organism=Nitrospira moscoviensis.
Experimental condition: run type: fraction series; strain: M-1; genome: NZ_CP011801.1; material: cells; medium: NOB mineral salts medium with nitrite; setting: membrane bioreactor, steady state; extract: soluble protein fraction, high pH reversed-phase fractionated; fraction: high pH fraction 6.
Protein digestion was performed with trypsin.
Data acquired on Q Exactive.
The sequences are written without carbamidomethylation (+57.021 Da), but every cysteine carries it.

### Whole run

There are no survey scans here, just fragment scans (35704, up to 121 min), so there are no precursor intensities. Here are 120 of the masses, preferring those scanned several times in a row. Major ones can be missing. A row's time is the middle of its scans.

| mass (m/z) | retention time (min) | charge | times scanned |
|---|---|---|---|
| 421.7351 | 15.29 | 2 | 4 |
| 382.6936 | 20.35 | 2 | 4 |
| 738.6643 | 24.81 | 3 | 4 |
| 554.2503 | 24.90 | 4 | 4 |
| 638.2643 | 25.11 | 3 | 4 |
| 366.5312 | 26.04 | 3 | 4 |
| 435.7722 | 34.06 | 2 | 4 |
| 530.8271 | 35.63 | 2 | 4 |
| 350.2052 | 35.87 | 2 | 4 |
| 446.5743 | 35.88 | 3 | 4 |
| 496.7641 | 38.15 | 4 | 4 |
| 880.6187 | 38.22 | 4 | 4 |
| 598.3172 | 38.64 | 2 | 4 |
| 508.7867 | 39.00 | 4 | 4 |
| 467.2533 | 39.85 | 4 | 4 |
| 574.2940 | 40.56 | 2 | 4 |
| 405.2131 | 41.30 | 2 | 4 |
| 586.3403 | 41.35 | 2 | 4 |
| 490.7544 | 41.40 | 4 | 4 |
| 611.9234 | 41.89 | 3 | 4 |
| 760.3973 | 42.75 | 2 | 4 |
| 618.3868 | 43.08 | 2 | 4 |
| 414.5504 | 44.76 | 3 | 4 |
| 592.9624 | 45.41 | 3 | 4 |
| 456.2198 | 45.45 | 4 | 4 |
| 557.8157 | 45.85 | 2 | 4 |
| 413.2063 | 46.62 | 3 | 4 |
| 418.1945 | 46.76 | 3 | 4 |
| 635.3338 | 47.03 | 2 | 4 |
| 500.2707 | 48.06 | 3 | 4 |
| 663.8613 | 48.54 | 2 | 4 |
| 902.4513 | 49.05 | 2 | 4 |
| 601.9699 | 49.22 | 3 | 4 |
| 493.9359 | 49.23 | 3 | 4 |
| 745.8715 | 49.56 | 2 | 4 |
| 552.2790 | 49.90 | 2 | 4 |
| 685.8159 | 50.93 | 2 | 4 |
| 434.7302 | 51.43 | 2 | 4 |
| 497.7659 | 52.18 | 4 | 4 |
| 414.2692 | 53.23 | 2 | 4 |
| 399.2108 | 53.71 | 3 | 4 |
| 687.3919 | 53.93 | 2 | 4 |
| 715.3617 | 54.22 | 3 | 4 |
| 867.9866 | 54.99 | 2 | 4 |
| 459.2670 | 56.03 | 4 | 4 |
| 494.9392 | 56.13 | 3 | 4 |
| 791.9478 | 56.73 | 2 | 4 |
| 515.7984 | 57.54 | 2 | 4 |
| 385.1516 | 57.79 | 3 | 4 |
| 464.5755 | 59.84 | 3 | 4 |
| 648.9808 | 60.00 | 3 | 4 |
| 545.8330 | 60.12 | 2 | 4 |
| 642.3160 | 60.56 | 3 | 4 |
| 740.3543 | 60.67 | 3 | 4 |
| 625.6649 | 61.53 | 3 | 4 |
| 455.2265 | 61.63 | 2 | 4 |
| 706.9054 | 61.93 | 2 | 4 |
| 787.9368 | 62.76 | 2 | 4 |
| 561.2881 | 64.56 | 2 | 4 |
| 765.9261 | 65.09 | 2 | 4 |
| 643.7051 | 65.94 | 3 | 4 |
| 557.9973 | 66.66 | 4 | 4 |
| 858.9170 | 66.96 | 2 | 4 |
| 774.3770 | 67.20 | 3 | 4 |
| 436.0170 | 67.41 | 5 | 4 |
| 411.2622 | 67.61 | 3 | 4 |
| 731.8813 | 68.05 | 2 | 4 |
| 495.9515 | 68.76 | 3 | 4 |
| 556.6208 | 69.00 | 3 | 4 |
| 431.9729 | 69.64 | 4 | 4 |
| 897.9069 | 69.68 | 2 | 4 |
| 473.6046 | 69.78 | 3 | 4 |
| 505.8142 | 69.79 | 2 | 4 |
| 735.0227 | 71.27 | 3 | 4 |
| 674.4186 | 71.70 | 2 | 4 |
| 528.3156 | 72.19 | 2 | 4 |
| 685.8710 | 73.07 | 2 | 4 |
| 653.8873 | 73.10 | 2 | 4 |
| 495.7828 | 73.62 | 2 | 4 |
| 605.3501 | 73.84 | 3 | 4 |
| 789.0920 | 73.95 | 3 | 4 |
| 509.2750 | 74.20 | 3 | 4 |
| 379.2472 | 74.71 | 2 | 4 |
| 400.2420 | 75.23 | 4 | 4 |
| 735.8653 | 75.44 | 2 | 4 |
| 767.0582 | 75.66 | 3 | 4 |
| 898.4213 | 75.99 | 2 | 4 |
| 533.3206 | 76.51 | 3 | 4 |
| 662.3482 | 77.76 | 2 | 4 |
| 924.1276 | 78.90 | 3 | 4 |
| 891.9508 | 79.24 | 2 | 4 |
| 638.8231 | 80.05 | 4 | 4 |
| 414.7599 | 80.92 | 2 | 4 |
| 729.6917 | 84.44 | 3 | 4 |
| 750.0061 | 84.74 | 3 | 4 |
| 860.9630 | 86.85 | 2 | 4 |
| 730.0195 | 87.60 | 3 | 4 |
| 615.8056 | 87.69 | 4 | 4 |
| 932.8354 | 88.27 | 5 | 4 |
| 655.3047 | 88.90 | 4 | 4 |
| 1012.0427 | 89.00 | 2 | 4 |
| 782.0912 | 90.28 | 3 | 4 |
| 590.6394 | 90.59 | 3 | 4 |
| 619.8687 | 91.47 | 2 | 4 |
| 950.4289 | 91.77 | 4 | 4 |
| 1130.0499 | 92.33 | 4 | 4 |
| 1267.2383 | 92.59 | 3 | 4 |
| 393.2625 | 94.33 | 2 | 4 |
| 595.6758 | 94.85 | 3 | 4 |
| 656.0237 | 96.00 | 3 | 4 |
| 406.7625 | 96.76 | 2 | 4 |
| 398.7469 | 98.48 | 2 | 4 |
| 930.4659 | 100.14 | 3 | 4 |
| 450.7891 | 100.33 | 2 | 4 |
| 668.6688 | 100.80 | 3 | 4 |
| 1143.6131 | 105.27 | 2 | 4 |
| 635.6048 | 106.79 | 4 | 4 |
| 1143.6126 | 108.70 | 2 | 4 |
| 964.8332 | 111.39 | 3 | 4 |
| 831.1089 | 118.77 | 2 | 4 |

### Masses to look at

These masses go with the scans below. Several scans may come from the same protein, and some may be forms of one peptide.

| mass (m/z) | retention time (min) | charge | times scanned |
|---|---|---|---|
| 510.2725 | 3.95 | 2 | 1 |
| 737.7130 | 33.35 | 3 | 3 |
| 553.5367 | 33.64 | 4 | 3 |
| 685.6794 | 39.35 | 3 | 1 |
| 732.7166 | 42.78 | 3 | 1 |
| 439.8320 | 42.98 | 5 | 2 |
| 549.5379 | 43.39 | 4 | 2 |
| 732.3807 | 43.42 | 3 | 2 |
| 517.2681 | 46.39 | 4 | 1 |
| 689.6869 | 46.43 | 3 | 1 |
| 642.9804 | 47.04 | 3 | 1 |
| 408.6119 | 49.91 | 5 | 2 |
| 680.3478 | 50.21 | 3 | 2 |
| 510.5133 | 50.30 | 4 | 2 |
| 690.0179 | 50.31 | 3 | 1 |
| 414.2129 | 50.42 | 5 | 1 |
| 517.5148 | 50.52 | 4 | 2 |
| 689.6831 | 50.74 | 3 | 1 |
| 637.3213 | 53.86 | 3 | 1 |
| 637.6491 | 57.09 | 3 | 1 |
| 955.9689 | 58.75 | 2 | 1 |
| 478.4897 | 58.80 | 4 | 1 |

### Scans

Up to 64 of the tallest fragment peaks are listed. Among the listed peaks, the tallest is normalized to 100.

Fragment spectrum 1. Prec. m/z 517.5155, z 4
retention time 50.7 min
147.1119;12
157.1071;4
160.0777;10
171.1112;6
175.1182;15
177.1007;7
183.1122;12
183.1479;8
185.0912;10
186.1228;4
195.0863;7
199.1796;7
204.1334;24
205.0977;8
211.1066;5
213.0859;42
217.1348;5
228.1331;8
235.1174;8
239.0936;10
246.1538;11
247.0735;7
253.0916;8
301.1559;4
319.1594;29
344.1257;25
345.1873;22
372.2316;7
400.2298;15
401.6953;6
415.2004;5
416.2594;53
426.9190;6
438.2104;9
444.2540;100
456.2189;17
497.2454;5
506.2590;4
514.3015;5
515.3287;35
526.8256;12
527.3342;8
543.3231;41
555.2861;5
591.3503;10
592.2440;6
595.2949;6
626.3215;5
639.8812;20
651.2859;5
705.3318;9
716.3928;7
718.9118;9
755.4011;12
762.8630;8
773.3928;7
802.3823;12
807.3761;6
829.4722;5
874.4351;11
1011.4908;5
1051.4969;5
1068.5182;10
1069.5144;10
Putative IDs:
#1 RSTVVPDMIGHTFAVHN[Deamidated]GK [99%]
Annotated peaks: [(147.1119, "y1"), (171.1112, "internal IG"), (185.0912, "internal PD-CO"), (186.1228, "y2-H2O"), (195.0863, "internal GH"), (204.1334, "y2"), (213.0859, "internal PD"), (247.0735, "internal DM"), (253.0916, "internal HN[Deamidated]"), (319.1594, "y3"), (344.1257, "internal PDM"), (345.1873, "b3"), (416.2594, "a4"), (438.2104, "y4-H2O"), (444.2540, "b4"), (456.2189, "y4"), (497.2454, "y9-H2O^2+"), (515.3287, "a5"), (543.3231, "b5"), (555.2861, "y5"), (626.3215, "y6"), (651.2859, "internal PDMIGH"), (705.3318, "y13-H2O^2+"), (755.4011, "b7"), (762.8630, "y14^2+"), (773.3928, "y7"), (874.4351, "y8"), (1011.4908, "y9"), (1051.4969, "y10-NH3"), (1068.5182, "y10"), (1069.5144, "y10 isotope")]

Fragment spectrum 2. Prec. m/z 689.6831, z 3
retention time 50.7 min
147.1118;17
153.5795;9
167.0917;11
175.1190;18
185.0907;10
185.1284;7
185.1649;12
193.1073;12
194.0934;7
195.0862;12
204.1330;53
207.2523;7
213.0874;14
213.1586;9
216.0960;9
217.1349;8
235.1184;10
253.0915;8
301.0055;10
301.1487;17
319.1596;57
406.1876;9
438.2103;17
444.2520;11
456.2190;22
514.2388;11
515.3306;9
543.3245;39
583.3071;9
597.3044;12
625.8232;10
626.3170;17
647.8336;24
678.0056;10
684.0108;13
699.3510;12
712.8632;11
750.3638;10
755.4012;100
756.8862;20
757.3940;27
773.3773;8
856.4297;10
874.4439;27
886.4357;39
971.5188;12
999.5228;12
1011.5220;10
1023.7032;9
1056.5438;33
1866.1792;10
Same neutral mass as scan 1, at another charge and at about the same time. The peaks in common include scan 1's b7, y1, y2, y3, y4, y6, y7 and y8.
Putative IDs:
#1 RSTVVPDMIGHTFAVHN[Deamidated]GK [99%]
Annotated peaks: [(147.1118, "y1"), (167.0917, "internal GH-CO"), (185.0907, "internal PD-CO"), (195.0862, "internal GH"), (204.1330, "y2"), (213.0874, "internal PD"), (253.0915, "internal HN[Deamidated]"), (301.1487, "y3-H2O"), (319.1596, "y3"), (438.2103, "y4-H2O"), (444.2520, "b4"), (456.2190, "y4"), (515.3306, "a5"), (543.3245, "b5"), (597.3044, "b11^2+"), (626.3170, "y6"), (647.8336, "b12^2+"), (684.0108, "p-NH3^3+"), (712.8632, "b13-NH3^2+"), (755.4012, "b7"), (756.8862, "b14^2+"), (757.3940, "b14^2+ isotope"), (773.3773, "y7"), (856.4297, "y8-H2O"), (874.4439, "y8"), (886.4357, "b8"), (999.5228, "b9"), (1056.5438, "b10")]

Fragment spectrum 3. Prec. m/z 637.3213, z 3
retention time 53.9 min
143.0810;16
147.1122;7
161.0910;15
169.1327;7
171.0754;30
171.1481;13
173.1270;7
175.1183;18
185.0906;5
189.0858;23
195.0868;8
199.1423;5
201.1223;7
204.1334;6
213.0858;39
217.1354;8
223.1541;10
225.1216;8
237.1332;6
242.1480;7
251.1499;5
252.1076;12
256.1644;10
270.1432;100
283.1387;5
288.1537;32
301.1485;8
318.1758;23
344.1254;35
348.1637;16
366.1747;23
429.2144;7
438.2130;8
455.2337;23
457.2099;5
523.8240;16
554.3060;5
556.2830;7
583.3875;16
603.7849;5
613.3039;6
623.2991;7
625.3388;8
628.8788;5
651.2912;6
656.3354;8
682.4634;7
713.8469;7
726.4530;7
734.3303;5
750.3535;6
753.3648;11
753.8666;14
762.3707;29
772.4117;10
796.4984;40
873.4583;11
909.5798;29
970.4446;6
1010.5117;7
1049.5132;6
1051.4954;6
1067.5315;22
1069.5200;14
Putative IDs:
#1 STVVPDMIGHTFAVHNGK [99%]
Annotated peaks: [(147.1122, "y1"), (161.0910, "a2"), (171.0754, "b2-H2O"), (171.1481, "internal VV-CO"), (173.1270, "internal TV-CO"), (185.0906, "internal PD-CO"), (189.0858, "b2"), (195.0868, "internal GH"), (199.1423, "internal VV"), (201.1223, "internal TV"), (204.1334, "y2"), (213.0858, "internal PD"), (237.1332, "internal VH"), (252.1076, "internal HN"), (270.1432, "b3-H2O"), (288.1537, "b3"), (301.1485, "y3-NH3"), (318.1758, "y3"), (344.1254, "internal PDM"), (438.2130, "y4-NH3"), (455.2337, "y4"), (457.2099, "internal PDMI"), (554.3060, "y5"), (625.3388, "y6"), (651.2912, "internal PDMIGH"), (656.3354, "y12^2+"), (713.8469, "y13^2+"), (753.3648, "y14-H2O^2+"), (753.8666, "y14-H2O^2+ isotope"), (762.3707, "y14^2+"), (772.4117, "y7"), (873.4583, "y8"), (1010.5117, "y9"), (1049.5132, "y10-H2O"), (1067.5315, "y10")]
Probably co-isolated: EVHINVPLVVR/2 at m/z 637.88, with y1 175.1183, b3 366.1747, y5 583.3875, y7 796.4984, y8 909.5798

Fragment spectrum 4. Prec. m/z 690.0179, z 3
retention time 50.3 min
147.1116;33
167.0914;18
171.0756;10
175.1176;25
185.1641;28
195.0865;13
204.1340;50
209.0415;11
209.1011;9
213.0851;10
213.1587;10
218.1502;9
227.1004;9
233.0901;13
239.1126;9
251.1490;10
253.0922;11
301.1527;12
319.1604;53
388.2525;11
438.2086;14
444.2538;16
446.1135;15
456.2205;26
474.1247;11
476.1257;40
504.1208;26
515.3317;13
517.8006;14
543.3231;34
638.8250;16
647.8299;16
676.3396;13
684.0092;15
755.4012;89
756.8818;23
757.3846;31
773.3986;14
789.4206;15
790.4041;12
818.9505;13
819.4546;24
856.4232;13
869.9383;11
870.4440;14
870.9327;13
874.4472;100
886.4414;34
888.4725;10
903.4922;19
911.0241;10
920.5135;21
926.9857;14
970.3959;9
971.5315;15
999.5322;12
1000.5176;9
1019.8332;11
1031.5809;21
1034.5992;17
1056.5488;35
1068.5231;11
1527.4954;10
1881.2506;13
Putative IDs:
#1 RSTVVPDMIGHTFAVHN[Deamidated]GK with an M+1 precursor [90%]
Annotated peaks: [(147.1116, "y1"), (167.0914, "internal GH-CO"), (195.0865, "internal GH"), (204.1340, "y2"), (213.0851, "internal PD"), (239.1126, "internal HT"), (253.0922, "internal HN[Deamidated]"), (319.1604, "y3"), (438.2086, "y4-H2O"), (444.2538, "b4"), (456.2205, "y4"), (515.3317, "a5"), (543.3231, "b5"), (638.8250, "b12-H2O^2+"), (647.8299, "b12^2+"), (684.0092, "p-NH3^3+"), (755.4012, "b7"), (756.8818, "b14^2+"), (757.3846, "b14^2+ isotope"), (773.3986, "y7"), (856.4232, "y8-H2O"), (874.4472, "y8"), (886.4414, "b8"), (971.5315, "a9"), (999.5322, "b9"), (1056.5488, "b10"), (1068.5231, "y10")]

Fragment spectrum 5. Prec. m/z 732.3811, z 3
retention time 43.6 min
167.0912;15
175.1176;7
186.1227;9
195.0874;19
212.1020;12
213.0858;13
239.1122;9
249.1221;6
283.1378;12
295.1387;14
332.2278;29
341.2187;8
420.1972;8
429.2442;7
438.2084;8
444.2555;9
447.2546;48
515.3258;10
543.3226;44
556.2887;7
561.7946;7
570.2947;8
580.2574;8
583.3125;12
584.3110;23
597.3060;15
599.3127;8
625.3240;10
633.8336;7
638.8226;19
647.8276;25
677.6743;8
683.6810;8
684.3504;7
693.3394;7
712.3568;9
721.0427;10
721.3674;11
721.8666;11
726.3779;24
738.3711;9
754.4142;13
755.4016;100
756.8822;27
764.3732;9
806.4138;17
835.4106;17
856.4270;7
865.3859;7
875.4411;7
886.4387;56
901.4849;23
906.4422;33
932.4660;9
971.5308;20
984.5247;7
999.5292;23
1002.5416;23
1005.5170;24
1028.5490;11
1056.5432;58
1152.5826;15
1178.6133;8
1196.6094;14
Relative to scan 1, this peptide measures about 128.09 Da heavier. The peaks in common include scan 1's b4, b5 and b7. Moved by the same mass: scan 1's y2 to 332.2278 (y3 here), y3 to 447.2546 (y4 here), y4 to 584.3110 (y5 here), y6 to 754.4142 (y7 here), y7 to 901.4849 (y8 here).
Putative IDs:
#1 RSTVVPDMIGHTFAVHN[Deamidated]GKK [95%]
Annotated peaks: [(167.0912, "internal GH-CO"), (186.1227, "internal GK"), (195.0874, "internal GH"), (213.0858, "internal PD"), (239.1122, "internal HT"), (249.1221, "internal TF"), (332.2278, "y3"), (429.2442, "y4-H2O"), (438.2084, "internal HN[Deamidated]GK"), (444.2555, "b4"), (447.2546, "y4"), (515.3258, "a5"), (543.3226, "b5"), (561.7946, "y10-NH3^2+"), (570.2947, "y10^2+"), (584.3110, "y5"), (597.3060, "b11^2+"), (638.8226, "b12-H2O^2+"), (647.8276, "b12^2+"), (712.3568, "b13-H2O^2+"), (721.3674, "b13^2+"), (721.8666, "b13^2+ isotope"), (726.3779, "p-H2O^3+"), (738.3711, "b7-NH3"), (754.4142, "y7"), (755.4016, "b7"), (756.8822, "b14^2+"), (806.4138, "b15^2+"), (886.4387, "b8"), (901.4849, "y8"), (932.4660, "b17^2+"), (971.5308, "a9"), (984.5247, "y9-H2O"), (999.5292, "b9"), (1002.5416, "y9"), (1028.5490, "a10"), (1056.5432, "b10"), (1178.6133, "y11-H2O"), (1196.6094, "y11")]

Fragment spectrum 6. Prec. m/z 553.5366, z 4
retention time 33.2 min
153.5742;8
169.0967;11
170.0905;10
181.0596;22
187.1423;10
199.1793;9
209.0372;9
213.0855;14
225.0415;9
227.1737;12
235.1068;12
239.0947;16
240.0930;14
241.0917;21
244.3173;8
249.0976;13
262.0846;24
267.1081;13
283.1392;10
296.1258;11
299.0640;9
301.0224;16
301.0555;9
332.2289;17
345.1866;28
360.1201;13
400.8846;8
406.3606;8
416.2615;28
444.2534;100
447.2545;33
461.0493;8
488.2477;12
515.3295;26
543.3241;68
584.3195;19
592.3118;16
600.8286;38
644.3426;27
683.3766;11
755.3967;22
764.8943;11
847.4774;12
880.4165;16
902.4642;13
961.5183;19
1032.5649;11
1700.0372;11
Against scan 5, the neutral mass is about 16.00 Da heavier. Recurring here: scan 5's b4, b5, b7, y3, y4 and y5. Moved by the same mass, divided by the ion's charge: that scan's b14^2+ to 764.8943.
Putative IDs:
#1 RSTVVPDM[Oxidation]IGHTFAVHN[Deamidated]GKK [90%]
Annotated peaks: [(332.2289, "y3"), (345.1866, "b3"), (360.1201, "internal PDM[Oxidation]"), (416.2615, "a4"), (444.2534, "b4"), (447.2545, "y4"), (515.3295, "a5"), (543.3241, "b5"), (584.3195, "y5"), (683.3766, "y6"), (755.3967, "b7"), (764.8943, "b14^2+")]

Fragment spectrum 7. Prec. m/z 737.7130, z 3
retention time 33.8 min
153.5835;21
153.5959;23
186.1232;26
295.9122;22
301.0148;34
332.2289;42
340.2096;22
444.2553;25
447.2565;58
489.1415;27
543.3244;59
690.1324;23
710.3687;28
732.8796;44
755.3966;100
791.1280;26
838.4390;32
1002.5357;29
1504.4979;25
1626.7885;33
Same neutral mass as scan 6, in a different charge state. Recurring here: that scan's b4, b5, b7, y3 and y4.
Putative IDs:
#1 RSTVVPDM[Oxidation]IGHTFAVHN[Deamidated]GKK [75%]
#2 none of these [25%]
Annotated peaks: [(186.1232, "internal GK"), (332.2289, "y3"), (444.2553, "b4"), (447.2565, "y4"), (543.3244, "b5"), (755.3966, "b7"), (838.4390, "b8-CH4SO"), (1002.5357, "y9")]

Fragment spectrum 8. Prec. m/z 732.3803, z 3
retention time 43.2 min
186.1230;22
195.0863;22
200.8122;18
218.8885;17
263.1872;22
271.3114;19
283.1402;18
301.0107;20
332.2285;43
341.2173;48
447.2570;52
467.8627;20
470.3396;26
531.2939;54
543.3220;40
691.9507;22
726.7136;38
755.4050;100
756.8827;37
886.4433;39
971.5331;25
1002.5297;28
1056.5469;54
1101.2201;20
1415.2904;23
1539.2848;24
Same precursor as scan 5 and at about the same time. The peaks in common include scan 5's b5, b7, b8, b10, b14^2+, y3, y4 and y9.
Putative IDs:
#1 RSTVVPDMIGHTFAVHN[Deamidated]GKK [90%]
Annotated peaks: [(186.1230, "internal GK"), (195.0863, "internal GH"), (332.2285, "y3"), (447.2570, "y4"), (543.3220, "b5"), (726.7136, "p-NH3^3+"), (755.4050, "b7"), (756.8827, "b14^2+"), (886.4433, "b8"), (1002.5297, "y9"), (1056.5469, "b10")]

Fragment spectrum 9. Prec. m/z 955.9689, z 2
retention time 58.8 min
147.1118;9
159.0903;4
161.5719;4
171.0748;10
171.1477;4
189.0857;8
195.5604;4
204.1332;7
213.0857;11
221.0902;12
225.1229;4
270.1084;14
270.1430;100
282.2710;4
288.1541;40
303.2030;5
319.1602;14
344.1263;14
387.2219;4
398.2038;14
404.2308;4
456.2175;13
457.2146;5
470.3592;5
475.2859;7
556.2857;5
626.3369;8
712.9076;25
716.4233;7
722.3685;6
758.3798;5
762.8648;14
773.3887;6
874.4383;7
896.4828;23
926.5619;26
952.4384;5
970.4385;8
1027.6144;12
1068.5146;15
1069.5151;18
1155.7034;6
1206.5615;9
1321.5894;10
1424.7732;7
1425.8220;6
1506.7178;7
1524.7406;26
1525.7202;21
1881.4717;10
Compared with scan 3, the neutral mass is about 0.98 Da heavier. The peaks in common include scan 3's b2, b3, y1 and y2. Moved by the same mass: that scan's y3 to 319.1602, y4 to 456.2175, y7 to 773.3887, y8 to 874.4383, y10 to 1068.5146.
Putative IDs:
#1 STVVPDMIGHTFAVHN[Deamidated]GK [99%]
Annotated peaks: [(147.1118, "y1"), (171.0748, "b2-H2O"), (189.0857, "b2"), (204.1332, "y2"), (213.0857, "internal PD"), (270.1430, "b3-H2O"), (288.1541, "b3"), (319.1602, "y3"), (344.1263, "internal PDM"), (387.2219, "b4"), (456.2175, "y4"), (457.2146, "internal HTFA"), (762.8648, "y14^2+"), (773.3887, "y7"), (874.4383, "y8"), (1068.5146, "y10"), (1069.5151, "y10 isotope"), (1506.7178, "y14-H2O")]

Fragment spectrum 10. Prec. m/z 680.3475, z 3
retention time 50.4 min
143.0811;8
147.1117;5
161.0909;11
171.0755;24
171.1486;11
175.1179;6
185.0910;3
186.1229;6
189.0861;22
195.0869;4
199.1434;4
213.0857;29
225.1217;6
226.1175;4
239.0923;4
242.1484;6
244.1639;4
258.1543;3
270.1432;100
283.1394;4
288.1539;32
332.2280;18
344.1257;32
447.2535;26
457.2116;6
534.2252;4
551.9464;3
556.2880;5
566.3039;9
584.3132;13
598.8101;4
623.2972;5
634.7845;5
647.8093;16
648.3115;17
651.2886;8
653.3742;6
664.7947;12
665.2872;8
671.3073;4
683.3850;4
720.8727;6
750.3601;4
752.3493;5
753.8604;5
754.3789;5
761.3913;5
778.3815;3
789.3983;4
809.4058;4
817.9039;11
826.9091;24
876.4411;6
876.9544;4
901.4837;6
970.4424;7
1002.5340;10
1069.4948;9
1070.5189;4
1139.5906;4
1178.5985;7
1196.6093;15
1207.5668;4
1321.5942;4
Relative to scan 9, this peptide measures about 128.10 Da heavier. Recurring here: scan 9's b2, b3 and y1. Moved by the same mass: that scan's y2 to 332.2280 (y3 here), y3 to 447.2535 (y4 here), y4 to 584.3132 (y5 here), y7 to 901.4837 (y8 here), y8 to 1002.5340 (y9 here).
Putative IDs:
#1 STVVPDMIGHTFAVHN[Deamidated]GKK [99%]
Annotated peaks: [(147.1117, "y1"), (161.0909, "a2"), (171.0755, "b2-H2O"), (171.1486, "internal VV-CO"), (185.0910, "internal PD-CO"), (186.1229, "internal GK"), (189.0861, "b2"), (195.0869, "internal GH"), (199.1434, "internal VV"), (213.0857, "internal PD"), (270.1432, "b3-H2O"), (288.1539, "b3"), (332.2280, "y3"), (344.1257, "internal PDM"), (447.2535, "y4"), (457.2116, "internal PDMI"), (584.3132, "y5"), (598.8101, "y11^2+"), (651.2886, "internal PDMIGH"), (683.3850, "y6"), (720.8727, "y13^2+"), (778.3815, "y14^2+"), (817.9039, "y15-H2O^2+"), (826.9091, "y15^2+"), (876.4411, "y16^2+"), (901.4837, "y8"), (1002.5340, "y9"), (1139.5906, "y10"), (1178.5985, "y11-H2O"), (1196.6093, "y11")]

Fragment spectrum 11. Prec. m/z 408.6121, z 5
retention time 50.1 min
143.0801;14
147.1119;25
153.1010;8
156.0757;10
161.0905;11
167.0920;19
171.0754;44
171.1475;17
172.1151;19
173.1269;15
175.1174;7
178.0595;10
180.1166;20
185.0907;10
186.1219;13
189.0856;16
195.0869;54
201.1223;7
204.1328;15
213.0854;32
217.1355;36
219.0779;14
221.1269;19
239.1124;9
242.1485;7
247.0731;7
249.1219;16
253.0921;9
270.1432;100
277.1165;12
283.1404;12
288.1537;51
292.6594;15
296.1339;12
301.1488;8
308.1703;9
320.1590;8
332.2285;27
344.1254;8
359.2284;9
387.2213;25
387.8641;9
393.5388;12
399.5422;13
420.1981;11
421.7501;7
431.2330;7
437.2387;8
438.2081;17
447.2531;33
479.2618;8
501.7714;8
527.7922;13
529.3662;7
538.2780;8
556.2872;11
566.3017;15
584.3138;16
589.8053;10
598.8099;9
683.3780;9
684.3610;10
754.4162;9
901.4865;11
The same neutral mass as scan 10, at another charge and at about the same time. Recurring here: that scan's b3, y1, y3, y4, y5, y6, y8 and y11^2+.
Putative IDs:
#1 STVVPDMIGHTFAVHN[Deamidated]GKK [98%]
Annotated peaks: [(147.1119, "y1"), (161.0905, "a2"), (167.0920, "internal GH-CO"), (171.0754, "b2-H2O"), (173.1269, "internal TV-CO"), (185.0907, "internal PD-CO"), (186.1219, "internal GK"), (189.0856, "b2"), (195.0869, "internal GH"), (201.1223, "internal TV"), (213.0854, "internal PD"), (219.0779, "internal DM-CO"), (221.1269, "internal TF-CO"), (239.1124, "internal HT"), (247.0731, "internal DM"), (249.1219, "internal TF"), (253.0921, "internal HN[Deamidated]"), (270.1432, "b3-H2O"), (288.1537, "b3"), (292.6594, "y5^2+"), (296.1339, "internal GHT"), (301.1488, "internal N[Deamidated]GK"), (308.1703, "internal IGH"), (320.1590, "internal TFA"), (332.2285, "y3"), (344.1254, "internal PDM"), (359.2284, "a4"), (387.2213, "b4"), (399.5422, "y11^3+"), (437.2387, "y12^3+"), (438.2081, "internal HN[Deamidated]GK"), (447.2531, "y4"), (501.7714, "y9^2+"), (584.3138, "y5"), (589.8053, "y11-H2O^2+"), (598.8099, "y11^2+"), (683.3780, "y6"), (754.4162, "y7"), (901.4865, "y8")]

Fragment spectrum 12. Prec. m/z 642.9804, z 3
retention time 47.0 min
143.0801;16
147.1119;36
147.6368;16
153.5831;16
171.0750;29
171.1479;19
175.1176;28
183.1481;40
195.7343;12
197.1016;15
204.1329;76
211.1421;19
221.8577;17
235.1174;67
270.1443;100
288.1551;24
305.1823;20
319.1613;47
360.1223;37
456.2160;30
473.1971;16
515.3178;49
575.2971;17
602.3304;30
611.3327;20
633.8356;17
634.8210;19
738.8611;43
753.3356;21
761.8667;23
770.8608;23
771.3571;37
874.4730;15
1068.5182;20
Against scan 9, the neutral mass is about 16.00 Da heavier. Shared peaks include that scan's b3, y1, y2, y3, y4 and y10. Shifted by that mass, divided by the ion's charge: scan 9's y14^2+ to 770.8608.
Putative IDs:
#1 STVVPDM[Oxidation]IGHTFAVHN[Deamidated]GK [90%]
Annotated peaks: [(147.1119, "y1"), (171.0750, "b2-H2O"), (204.1329, "y2"), (270.1443, "b3-H2O"), (288.1551, "b3"), (319.1613, "y3"), (360.1223, "internal PDM[Oxidation]"), (456.2160, "y4"), (738.8611, "y14-CH4SO^2+"), (770.8608, "y14^2+"), (771.3571, "y14^2+ isotope"), (1068.5182, "y10")]

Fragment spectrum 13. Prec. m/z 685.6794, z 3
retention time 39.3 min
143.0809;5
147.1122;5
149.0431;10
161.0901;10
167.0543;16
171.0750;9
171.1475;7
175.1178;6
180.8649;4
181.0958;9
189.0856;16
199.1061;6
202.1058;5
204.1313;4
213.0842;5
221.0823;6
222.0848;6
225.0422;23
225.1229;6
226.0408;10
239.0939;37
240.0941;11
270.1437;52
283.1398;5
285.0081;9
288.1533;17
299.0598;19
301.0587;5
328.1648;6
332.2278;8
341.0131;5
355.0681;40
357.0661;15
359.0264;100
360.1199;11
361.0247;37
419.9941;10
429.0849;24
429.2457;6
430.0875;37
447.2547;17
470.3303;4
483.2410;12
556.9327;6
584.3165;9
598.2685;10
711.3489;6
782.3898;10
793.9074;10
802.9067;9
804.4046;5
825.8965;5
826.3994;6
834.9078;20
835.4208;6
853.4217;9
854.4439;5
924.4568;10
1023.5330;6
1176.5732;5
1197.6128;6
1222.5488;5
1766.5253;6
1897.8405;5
Compared with scan 11, the neutral mass is about 15.99 Da heavier. Shared peaks include scan 11's b2, b3, y1, y3, y4 and y5.
Putative IDs:
#1 STVVPDM[Oxidation]IGHTFAVHN[Deamidated]GKK [85%]
#2 none of these [15%]
Annotated peaks: [(147.1122, "y1"), (161.0901, "a2"), (171.0750, "b2-H2O"), (189.0856, "b2"), (270.1437, "b3-H2O"), (288.1533, "b3"), (332.2278, "y3"), (360.1199, "internal PDM[Oxidation]"), (429.2457, "y4-H2O"), (447.2547, "y4"), (584.3165, "y5"), (802.9067, "y15-CH4SO^2+"), (825.8965, "y15-H2O^2+"), (826.3994, "y15-NH3^2+"), (834.9078, "y15^2+")]

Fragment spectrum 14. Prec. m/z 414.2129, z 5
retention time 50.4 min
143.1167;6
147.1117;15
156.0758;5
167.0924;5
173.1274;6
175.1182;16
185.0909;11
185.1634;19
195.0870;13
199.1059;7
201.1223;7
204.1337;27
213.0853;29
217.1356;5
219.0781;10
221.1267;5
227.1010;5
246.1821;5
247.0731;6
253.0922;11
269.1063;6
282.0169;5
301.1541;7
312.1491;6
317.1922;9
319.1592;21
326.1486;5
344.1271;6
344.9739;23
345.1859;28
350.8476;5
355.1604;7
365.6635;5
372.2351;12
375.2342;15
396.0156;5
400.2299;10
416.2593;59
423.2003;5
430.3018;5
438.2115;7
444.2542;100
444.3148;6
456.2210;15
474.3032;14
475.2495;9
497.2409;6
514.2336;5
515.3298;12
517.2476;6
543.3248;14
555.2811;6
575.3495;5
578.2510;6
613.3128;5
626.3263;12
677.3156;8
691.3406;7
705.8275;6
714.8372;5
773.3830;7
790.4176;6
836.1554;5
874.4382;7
The same neutral mass as scan 2, at another charge and at about the same time. Recurring here: that scan's b5, y1, y2, y3, y4, y6, y7 and y8.
Putative IDs:
#1 RSTVVPDMIGHTFAVHN[Deamidated]GK [99%]
Annotated peaks: [(147.1117, "y1"), (204.1337, "y2"), (317.1922, "a3"), (319.1592, "y3"), (344.1271, "internal PDM"), (345.1859, "b3"), (416.2593, "a4"), (438.2115, "y12^3+"), (444.2542, "b4"), (456.2210, "y4"), (497.2409, "y9-H2O^2+"), (514.2336, "internal PDMIG"), (515.3298, "a5"), (543.3248, "b5"), (555.2811, "y5"), (626.3263, "y6"), (705.8275, "y13-NH3^2+"), (773.3830, "y7"), (874.4382, "y8")]

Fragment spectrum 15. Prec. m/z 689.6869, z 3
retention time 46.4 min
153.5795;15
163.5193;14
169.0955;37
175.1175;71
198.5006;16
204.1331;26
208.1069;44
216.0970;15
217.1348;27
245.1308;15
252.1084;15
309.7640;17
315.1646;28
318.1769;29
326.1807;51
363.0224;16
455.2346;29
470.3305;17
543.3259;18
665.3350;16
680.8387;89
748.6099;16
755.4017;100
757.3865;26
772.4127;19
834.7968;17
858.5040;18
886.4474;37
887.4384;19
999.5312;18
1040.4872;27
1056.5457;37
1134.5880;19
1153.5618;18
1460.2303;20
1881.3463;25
Putative IDs:
#1 RSTVVPDMIGHTFAVHNGK with an M+1 precursor [99%]
Annotated peaks: [(204.1331, "y2"), (318.1769, "y3"), (455.2346, "y4"), (543.3259, "b5"), (755.4017, "b7"), (772.4127, "y7"), (886.4474, "b8"), (999.5312, "b9"), (1056.5457, "b10")]

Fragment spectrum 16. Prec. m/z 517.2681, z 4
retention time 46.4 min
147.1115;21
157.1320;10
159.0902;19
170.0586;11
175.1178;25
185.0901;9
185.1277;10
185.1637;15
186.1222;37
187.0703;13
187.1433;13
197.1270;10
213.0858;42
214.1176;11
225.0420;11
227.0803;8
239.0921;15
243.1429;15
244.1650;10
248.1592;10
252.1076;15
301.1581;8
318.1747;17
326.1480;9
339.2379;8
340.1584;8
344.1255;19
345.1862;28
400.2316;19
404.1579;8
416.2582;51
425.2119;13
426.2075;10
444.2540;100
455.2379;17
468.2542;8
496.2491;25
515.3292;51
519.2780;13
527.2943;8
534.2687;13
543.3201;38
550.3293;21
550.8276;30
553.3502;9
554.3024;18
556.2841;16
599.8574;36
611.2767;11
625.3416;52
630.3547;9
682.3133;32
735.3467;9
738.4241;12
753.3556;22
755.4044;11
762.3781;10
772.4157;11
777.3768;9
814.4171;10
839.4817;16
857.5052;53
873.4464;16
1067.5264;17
Compared with scan 2, the neutral mass is about 0.98 Da lighter. The peaks in common include scan 2's b4, b5, b7 and y1. Shifted by that mass: that scan's y3 to 318.1747, y4 to 455.2379, y6 to 625.3416, y8 to 873.4464.
Putative IDs:
#1 RSTVVPDMIGHTFAVHNGK [99%]
Annotated peaks: [(147.1115, "y1"), (186.1222, "y2-H2O"), (214.1176, "b4-NH3^2+"), (318.1747, "y3"), (344.1255, "internal PDM"), (345.1862, "b3"), (416.2582, "a4"), (444.2540, "b4"), (455.2379, "y4"), (515.3292, "a5"), (534.2687, "y10^2+"), (543.3201, "b5"), (554.3024, "y5"), (625.3416, "y6"), (753.3556, "y14-H2O^2+"), (755.4044, "b7"), (762.3781, "y14^2+"), (772.4157, "y7"), (873.4464, "y8"), (1067.5264, "y10")]

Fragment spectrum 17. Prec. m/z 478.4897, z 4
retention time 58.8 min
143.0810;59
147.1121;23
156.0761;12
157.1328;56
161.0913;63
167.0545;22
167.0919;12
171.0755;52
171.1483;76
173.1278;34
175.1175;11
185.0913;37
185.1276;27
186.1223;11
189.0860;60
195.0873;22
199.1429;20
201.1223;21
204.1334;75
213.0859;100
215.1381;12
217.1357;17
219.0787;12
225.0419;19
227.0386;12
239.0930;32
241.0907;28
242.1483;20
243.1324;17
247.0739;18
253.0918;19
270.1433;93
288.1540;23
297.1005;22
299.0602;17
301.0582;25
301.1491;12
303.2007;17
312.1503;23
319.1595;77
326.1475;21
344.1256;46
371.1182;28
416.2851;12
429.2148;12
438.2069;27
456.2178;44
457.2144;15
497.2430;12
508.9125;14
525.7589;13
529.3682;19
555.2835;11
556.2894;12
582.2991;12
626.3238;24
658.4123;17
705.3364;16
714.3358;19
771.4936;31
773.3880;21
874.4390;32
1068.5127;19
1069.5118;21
The same neutral mass as scan 9, in a different charge state and at about the same time. The peaks in common include scan 9's b3, y1, y2, y3, y4, y7, y8 and y10.
Putative IDs:
#1 STVVPDMIGHTFAVHN[Deamidated]GK [99%]
Annotated peaks: [(147.1121, "y1"), (161.0913, "a2"), (171.0755, "b2-H2O"), (186.1223, "y2-H2O"), (189.0860, "b2"), (204.1334, "y2"), (270.1433, "b3-H2O"), (288.1540, "b3"), (301.1491, "y3-H2O"), (319.1595, "y3"), (344.1256, "internal PDM"), (438.2069, "y4-H2O"), (456.2178, "y4"), (457.2144, "internal HTFA"), (497.2430, "y9-H2O^2+"), (508.9125, "y14^3+"), (525.7589, "y10-H2O^2+"), (555.2835, "y5"), (582.2991, "y11-H2O^2+"), (626.3238, "y6"), (705.3364, "y13-H2O^2+"), (714.3358, "y13^2+"), (773.3880, "y7"), (874.4390, "y8"), (1068.5127, "y10"), (1069.5118, "y10 isotope")]

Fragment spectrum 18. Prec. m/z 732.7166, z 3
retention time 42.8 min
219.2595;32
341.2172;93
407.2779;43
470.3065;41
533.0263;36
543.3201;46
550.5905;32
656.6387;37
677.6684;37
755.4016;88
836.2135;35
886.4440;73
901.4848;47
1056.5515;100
Putative IDs:
#1 RSTVVPDMIGHTFAVHN[Deamidated]GKK with an M+1 precursor [80%]
#2 none of these [20%]
Annotated peaks: [(543.3201, "b5"), (755.4016, "b7"), (886.4440, "b8"), (901.4848, "y8"), (1056.5515, "b10")]

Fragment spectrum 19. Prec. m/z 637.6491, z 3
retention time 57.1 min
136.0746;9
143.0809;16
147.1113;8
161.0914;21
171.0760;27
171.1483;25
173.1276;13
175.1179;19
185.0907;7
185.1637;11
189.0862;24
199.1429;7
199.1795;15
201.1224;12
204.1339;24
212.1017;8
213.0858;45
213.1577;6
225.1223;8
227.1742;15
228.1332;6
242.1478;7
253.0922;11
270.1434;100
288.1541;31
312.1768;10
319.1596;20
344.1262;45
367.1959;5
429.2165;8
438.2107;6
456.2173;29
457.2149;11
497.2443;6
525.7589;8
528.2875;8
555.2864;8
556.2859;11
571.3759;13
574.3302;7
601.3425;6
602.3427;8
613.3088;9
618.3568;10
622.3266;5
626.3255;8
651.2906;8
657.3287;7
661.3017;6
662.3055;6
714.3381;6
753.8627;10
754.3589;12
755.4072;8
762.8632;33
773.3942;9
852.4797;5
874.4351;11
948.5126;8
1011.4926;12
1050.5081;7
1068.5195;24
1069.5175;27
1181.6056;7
The same neutral mass as scan 9, at another charge, but 2 min earlier. The peaks in common include that scan's y1, y2, y3, y4, y7, y8, y10 and y14^2+.
Putative IDs:
#1 STVVPDMIGHTFAVHN[Deamidated]GK [99%]
Annotated peaks: [(147.1113, "y1"), (161.0914, "a2"), (171.0760, "b2-H2O"), (171.1483, "internal VV-CO"), (173.1276, "internal TV-CO"), (185.0907, "internal PD-CO"), (189.0862, "b2"), (199.1429, "internal VV"), (201.1224, "internal TV"), (204.1339, "y2"), (213.0858, "internal PD"), (253.0922, "internal HN[Deamidated]"), (270.1434, "b3-H2O"), (288.1541, "b3"), (319.1596, "y3"), (344.1262, "internal PDM"), (438.2107, "y4-H2O"), (456.2173, "y4"), (457.2149, "internal HTFA"), (497.2443, "y9-H2O^2+"), (525.7589, "y10-H2O^2+"), (555.2864, "y5"), (626.3255, "y6"), (651.2906, "internal PDMIGH"), (714.3381, "y13^2+"), (753.8627, "y14-H2O^2+"), (754.3589, "y14-NH3^2+"), (762.8632, "y14^2+"), (773.3942, "y7"), (874.4351, "y8"), (1011.4926, "y9"), (1050.5081, "y10-H2O"), (1068.5195, "y10"), (1069.5175, "y10 isotope"), (1181.6056, "y11")]

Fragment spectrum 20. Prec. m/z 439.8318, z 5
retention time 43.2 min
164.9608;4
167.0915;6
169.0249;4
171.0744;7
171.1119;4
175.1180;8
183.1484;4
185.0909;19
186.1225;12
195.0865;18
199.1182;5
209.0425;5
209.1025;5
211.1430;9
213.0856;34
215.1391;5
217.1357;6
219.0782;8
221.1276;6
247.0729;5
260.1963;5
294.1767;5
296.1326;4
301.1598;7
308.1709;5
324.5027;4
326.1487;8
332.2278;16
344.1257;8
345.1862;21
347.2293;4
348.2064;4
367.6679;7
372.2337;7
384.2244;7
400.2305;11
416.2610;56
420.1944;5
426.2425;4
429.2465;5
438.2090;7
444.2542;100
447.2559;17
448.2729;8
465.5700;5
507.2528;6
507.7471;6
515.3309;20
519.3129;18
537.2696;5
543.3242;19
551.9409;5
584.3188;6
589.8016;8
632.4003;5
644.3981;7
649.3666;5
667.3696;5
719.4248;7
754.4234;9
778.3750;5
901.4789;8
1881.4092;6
Same neutral mass as scan 5, at another charge and at about the same time. The peaks in common include scan 5's b4, b5, y3, y4, y5, y7 and y8.
Putative IDs:
#1 RSTVVPDMIGHTFAVHN[Deamidated]GKK [90%]
Annotated peaks: [(296.1326, "internal GHT"), (308.1709, "internal IGH"), (332.2278, "y3"), (344.1257, "internal PDM"), (345.1862, "b3"), (416.2610, "a4"), (426.2425, "b4-H2O"), (429.2465, "y4-H2O"), (438.2090, "internal HN[Deamidated]GK"), (444.2542, "b4"), (447.2559, "y4"), (515.3309, "a5"), (543.3242, "b5"), (584.3188, "y5"), (589.8016, "y11-H2O^2+"), (754.4234, "y7"), (778.3750, "y14^2+"), (901.4789, "y8")]

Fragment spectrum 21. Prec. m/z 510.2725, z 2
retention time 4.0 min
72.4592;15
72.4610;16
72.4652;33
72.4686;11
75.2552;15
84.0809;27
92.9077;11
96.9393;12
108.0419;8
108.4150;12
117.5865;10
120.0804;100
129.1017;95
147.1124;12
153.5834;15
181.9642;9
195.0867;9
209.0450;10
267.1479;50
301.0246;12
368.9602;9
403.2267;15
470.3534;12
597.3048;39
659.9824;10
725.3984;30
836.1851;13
Putative IDs:
#1 FFKGHGQAK [99%]
Annotated peaks: [(84.0809, "imm. K-NH3"), (120.0804, "imm. F"), (129.1017, "y1-H2O"), (147.1124, "y1"), (195.0867, "internal GH"), (267.1479, "a2"), (403.2267, "y4"), (597.3048, "y6"), (725.3984, "y7")]

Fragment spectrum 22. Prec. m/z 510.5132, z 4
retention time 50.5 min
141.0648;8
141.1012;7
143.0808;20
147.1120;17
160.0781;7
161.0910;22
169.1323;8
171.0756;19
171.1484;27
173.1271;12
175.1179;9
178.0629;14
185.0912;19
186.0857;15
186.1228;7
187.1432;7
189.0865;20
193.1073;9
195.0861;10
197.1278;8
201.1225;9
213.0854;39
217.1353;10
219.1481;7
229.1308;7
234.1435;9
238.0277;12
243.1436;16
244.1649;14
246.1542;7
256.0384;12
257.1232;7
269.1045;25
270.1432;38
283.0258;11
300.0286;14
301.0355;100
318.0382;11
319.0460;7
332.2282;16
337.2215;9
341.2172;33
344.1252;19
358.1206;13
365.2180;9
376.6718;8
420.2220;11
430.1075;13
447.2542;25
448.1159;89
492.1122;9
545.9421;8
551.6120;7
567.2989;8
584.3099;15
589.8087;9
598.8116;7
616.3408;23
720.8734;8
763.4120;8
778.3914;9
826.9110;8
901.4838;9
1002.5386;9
The same neutral mass as scan 11, in a different charge state and at about the same time. Recurring here: that scan's b2, y1, y3, y4, y5, y8 and y11^2+.
Putative IDs:
#1 STVVPDMIGHTFAVHN[Deamidated]GKK [99%]
Annotated peaks: [(147.1120, "y1"), (161.0910, "a2"), (171.0756, "b2-H2O"), (189.0865, "b2"), (270.1432, "b3-H2O"), (332.2282, "y3"), (344.1252, "internal PDM"), (447.2542, "y4"), (551.6120, "y15^3+"), (584.3099, "y5"), (589.8087, "y11-H2O^2+"), (598.8116, "y11^2+"), (720.8734, "y13^2+"), (778.3914, "y14^2+"), (826.9110, "y15^2+"), (901.4838, "y8"), (1002.5386, "y9")]

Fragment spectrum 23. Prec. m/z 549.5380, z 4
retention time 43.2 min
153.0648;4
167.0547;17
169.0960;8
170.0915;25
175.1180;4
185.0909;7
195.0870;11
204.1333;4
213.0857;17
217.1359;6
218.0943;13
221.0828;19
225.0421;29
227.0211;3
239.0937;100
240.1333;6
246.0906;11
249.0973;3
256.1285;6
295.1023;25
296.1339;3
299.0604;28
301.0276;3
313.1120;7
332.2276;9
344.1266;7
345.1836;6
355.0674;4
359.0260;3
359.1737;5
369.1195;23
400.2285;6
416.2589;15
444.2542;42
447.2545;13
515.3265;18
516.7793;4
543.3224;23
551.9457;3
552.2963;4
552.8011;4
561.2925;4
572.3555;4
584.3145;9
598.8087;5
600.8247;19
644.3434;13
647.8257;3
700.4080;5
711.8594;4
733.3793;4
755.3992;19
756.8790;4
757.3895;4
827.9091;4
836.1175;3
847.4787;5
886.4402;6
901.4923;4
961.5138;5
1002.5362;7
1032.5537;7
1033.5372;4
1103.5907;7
Same neutral mass as scan 20, at another charge and at about the same time. Shared peaks include scan 20's b3, b4, b5, y3, y4, y5 and y8.
Putative IDs:
#1 RSTVVPDMIGHTFAVHN[Deamidated]GKK [98%]
Annotated peaks: [(296.1339, "internal GHT"), (332.2276, "y3"), (344.1266, "internal PDM"), (345.1836, "b3"), (416.2589, "a4"), (444.2542, "b4"), (447.2545, "y4"), (515.3265, "a5"), (543.3224, "b5"), (561.2925, "y10-H2O^2+"), (584.3145, "y5"), (598.8087, "y11^2+"), (647.8257, "b12^2+"), (711.8594, "y13-H2O^2+"), (755.3992, "b7"), (756.8790, "b14^2+"), (886.4402, "b8"), (901.4923, "y8"), (1002.5362, "y9")]

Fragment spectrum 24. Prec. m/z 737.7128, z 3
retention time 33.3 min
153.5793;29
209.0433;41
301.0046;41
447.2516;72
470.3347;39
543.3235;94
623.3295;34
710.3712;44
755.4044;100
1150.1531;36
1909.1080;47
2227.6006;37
Putative IDs:
#1 RSTVVPDM[Oxidation]IGHTFAVHN[Deamidated]GKK [50%]
#2 none of these [50%]
Annotated peaks: [(447.2516, "y4"), (543.3235, "b5"), (755.4044, "b7")]

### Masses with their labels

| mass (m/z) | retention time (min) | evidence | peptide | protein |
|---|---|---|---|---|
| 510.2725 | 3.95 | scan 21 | FFKGHGQAK | rpsS |
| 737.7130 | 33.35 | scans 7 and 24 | RSTVVPDM[Oxidation]IGHTFAVHN[Deamidated]GKK (uncertain) | rpsS, if the peptide is right |
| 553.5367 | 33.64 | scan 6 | RSTVVPDM[Oxidation]IGHTFAVHN[Deamidated]GKK | rpsS |
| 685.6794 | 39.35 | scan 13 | STVVPDM[Oxidation]IGHTFAVHN[Deamidated]GKK | rpsS |
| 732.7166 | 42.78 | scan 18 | RSTVVPDMIGHTFAVHN[Deamidated]GKK with an M+1 precursor (uncertain) | rpsS, if the peptide is right |
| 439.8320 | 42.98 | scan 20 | RSTVVPDMIGHTFAVHN[Deamidated]GKK | rpsS |
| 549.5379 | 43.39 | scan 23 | RSTVVPDMIGHTFAVHN[Deamidated]GKK | rpsS |
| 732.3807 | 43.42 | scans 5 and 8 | RSTVVPDMIGHTFAVHN[Deamidated]GKK | rpsS |
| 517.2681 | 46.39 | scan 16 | RSTVVPDMIGHTFAVHNGK | rpsS |
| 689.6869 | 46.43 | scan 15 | RSTVVPDMIGHTFAVHNGK with an M+1 precursor | rpsS |
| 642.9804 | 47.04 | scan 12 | STVVPDM[Oxidation]IGHTFAVHN[Deamidated]GK | rpsS |
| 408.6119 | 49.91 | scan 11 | STVVPDMIGHTFAVHN[Deamidated]GKK | rpsS |
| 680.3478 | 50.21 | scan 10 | STVVPDMIGHTFAVHN[Deamidated]GKK | rpsS |
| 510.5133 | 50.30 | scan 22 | STVVPDMIGHTFAVHN[Deamidated]GKK | rpsS |
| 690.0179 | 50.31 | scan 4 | RSTVVPDMIGHTFAVHN[Deamidated]GK with an M+1 precursor | rpsS |
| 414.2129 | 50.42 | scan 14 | RSTVVPDMIGHTFAVHN[Deamidated]GK | rpsS |
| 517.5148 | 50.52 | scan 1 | RSTVVPDMIGHTFAVHN[Deamidated]GK | rpsS |
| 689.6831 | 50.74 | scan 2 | RSTVVPDMIGHTFAVHN[Deamidated]GK | rpsS |
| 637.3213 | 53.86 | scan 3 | STVVPDMIGHTFAVHNGK | rpsS |
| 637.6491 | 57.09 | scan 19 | STVVPDMIGHTFAVHN[Deamidated]GK | rpsS |
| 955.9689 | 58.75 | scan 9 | STVVPDMIGHTFAVHN[Deamidated]GK | rpsS |
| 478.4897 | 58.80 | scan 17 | STVVPDMIGHTFAVHN[Deamidated]GK | rpsS |

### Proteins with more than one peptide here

- Scans 1, 2, 3, 4, 5, 6, 8, 9, 10, 11, 12, 13, 14, 15, 16, 17, 19, 20, 21, 22 and 23: 5 peptides of Small ribosomal subunit protein uS19 (rpsS, A0A0K2G9L0). These scans cover residues 37-56 and 79-87 of its 95 residues. Scans 7, 18 and 24 may belong here too.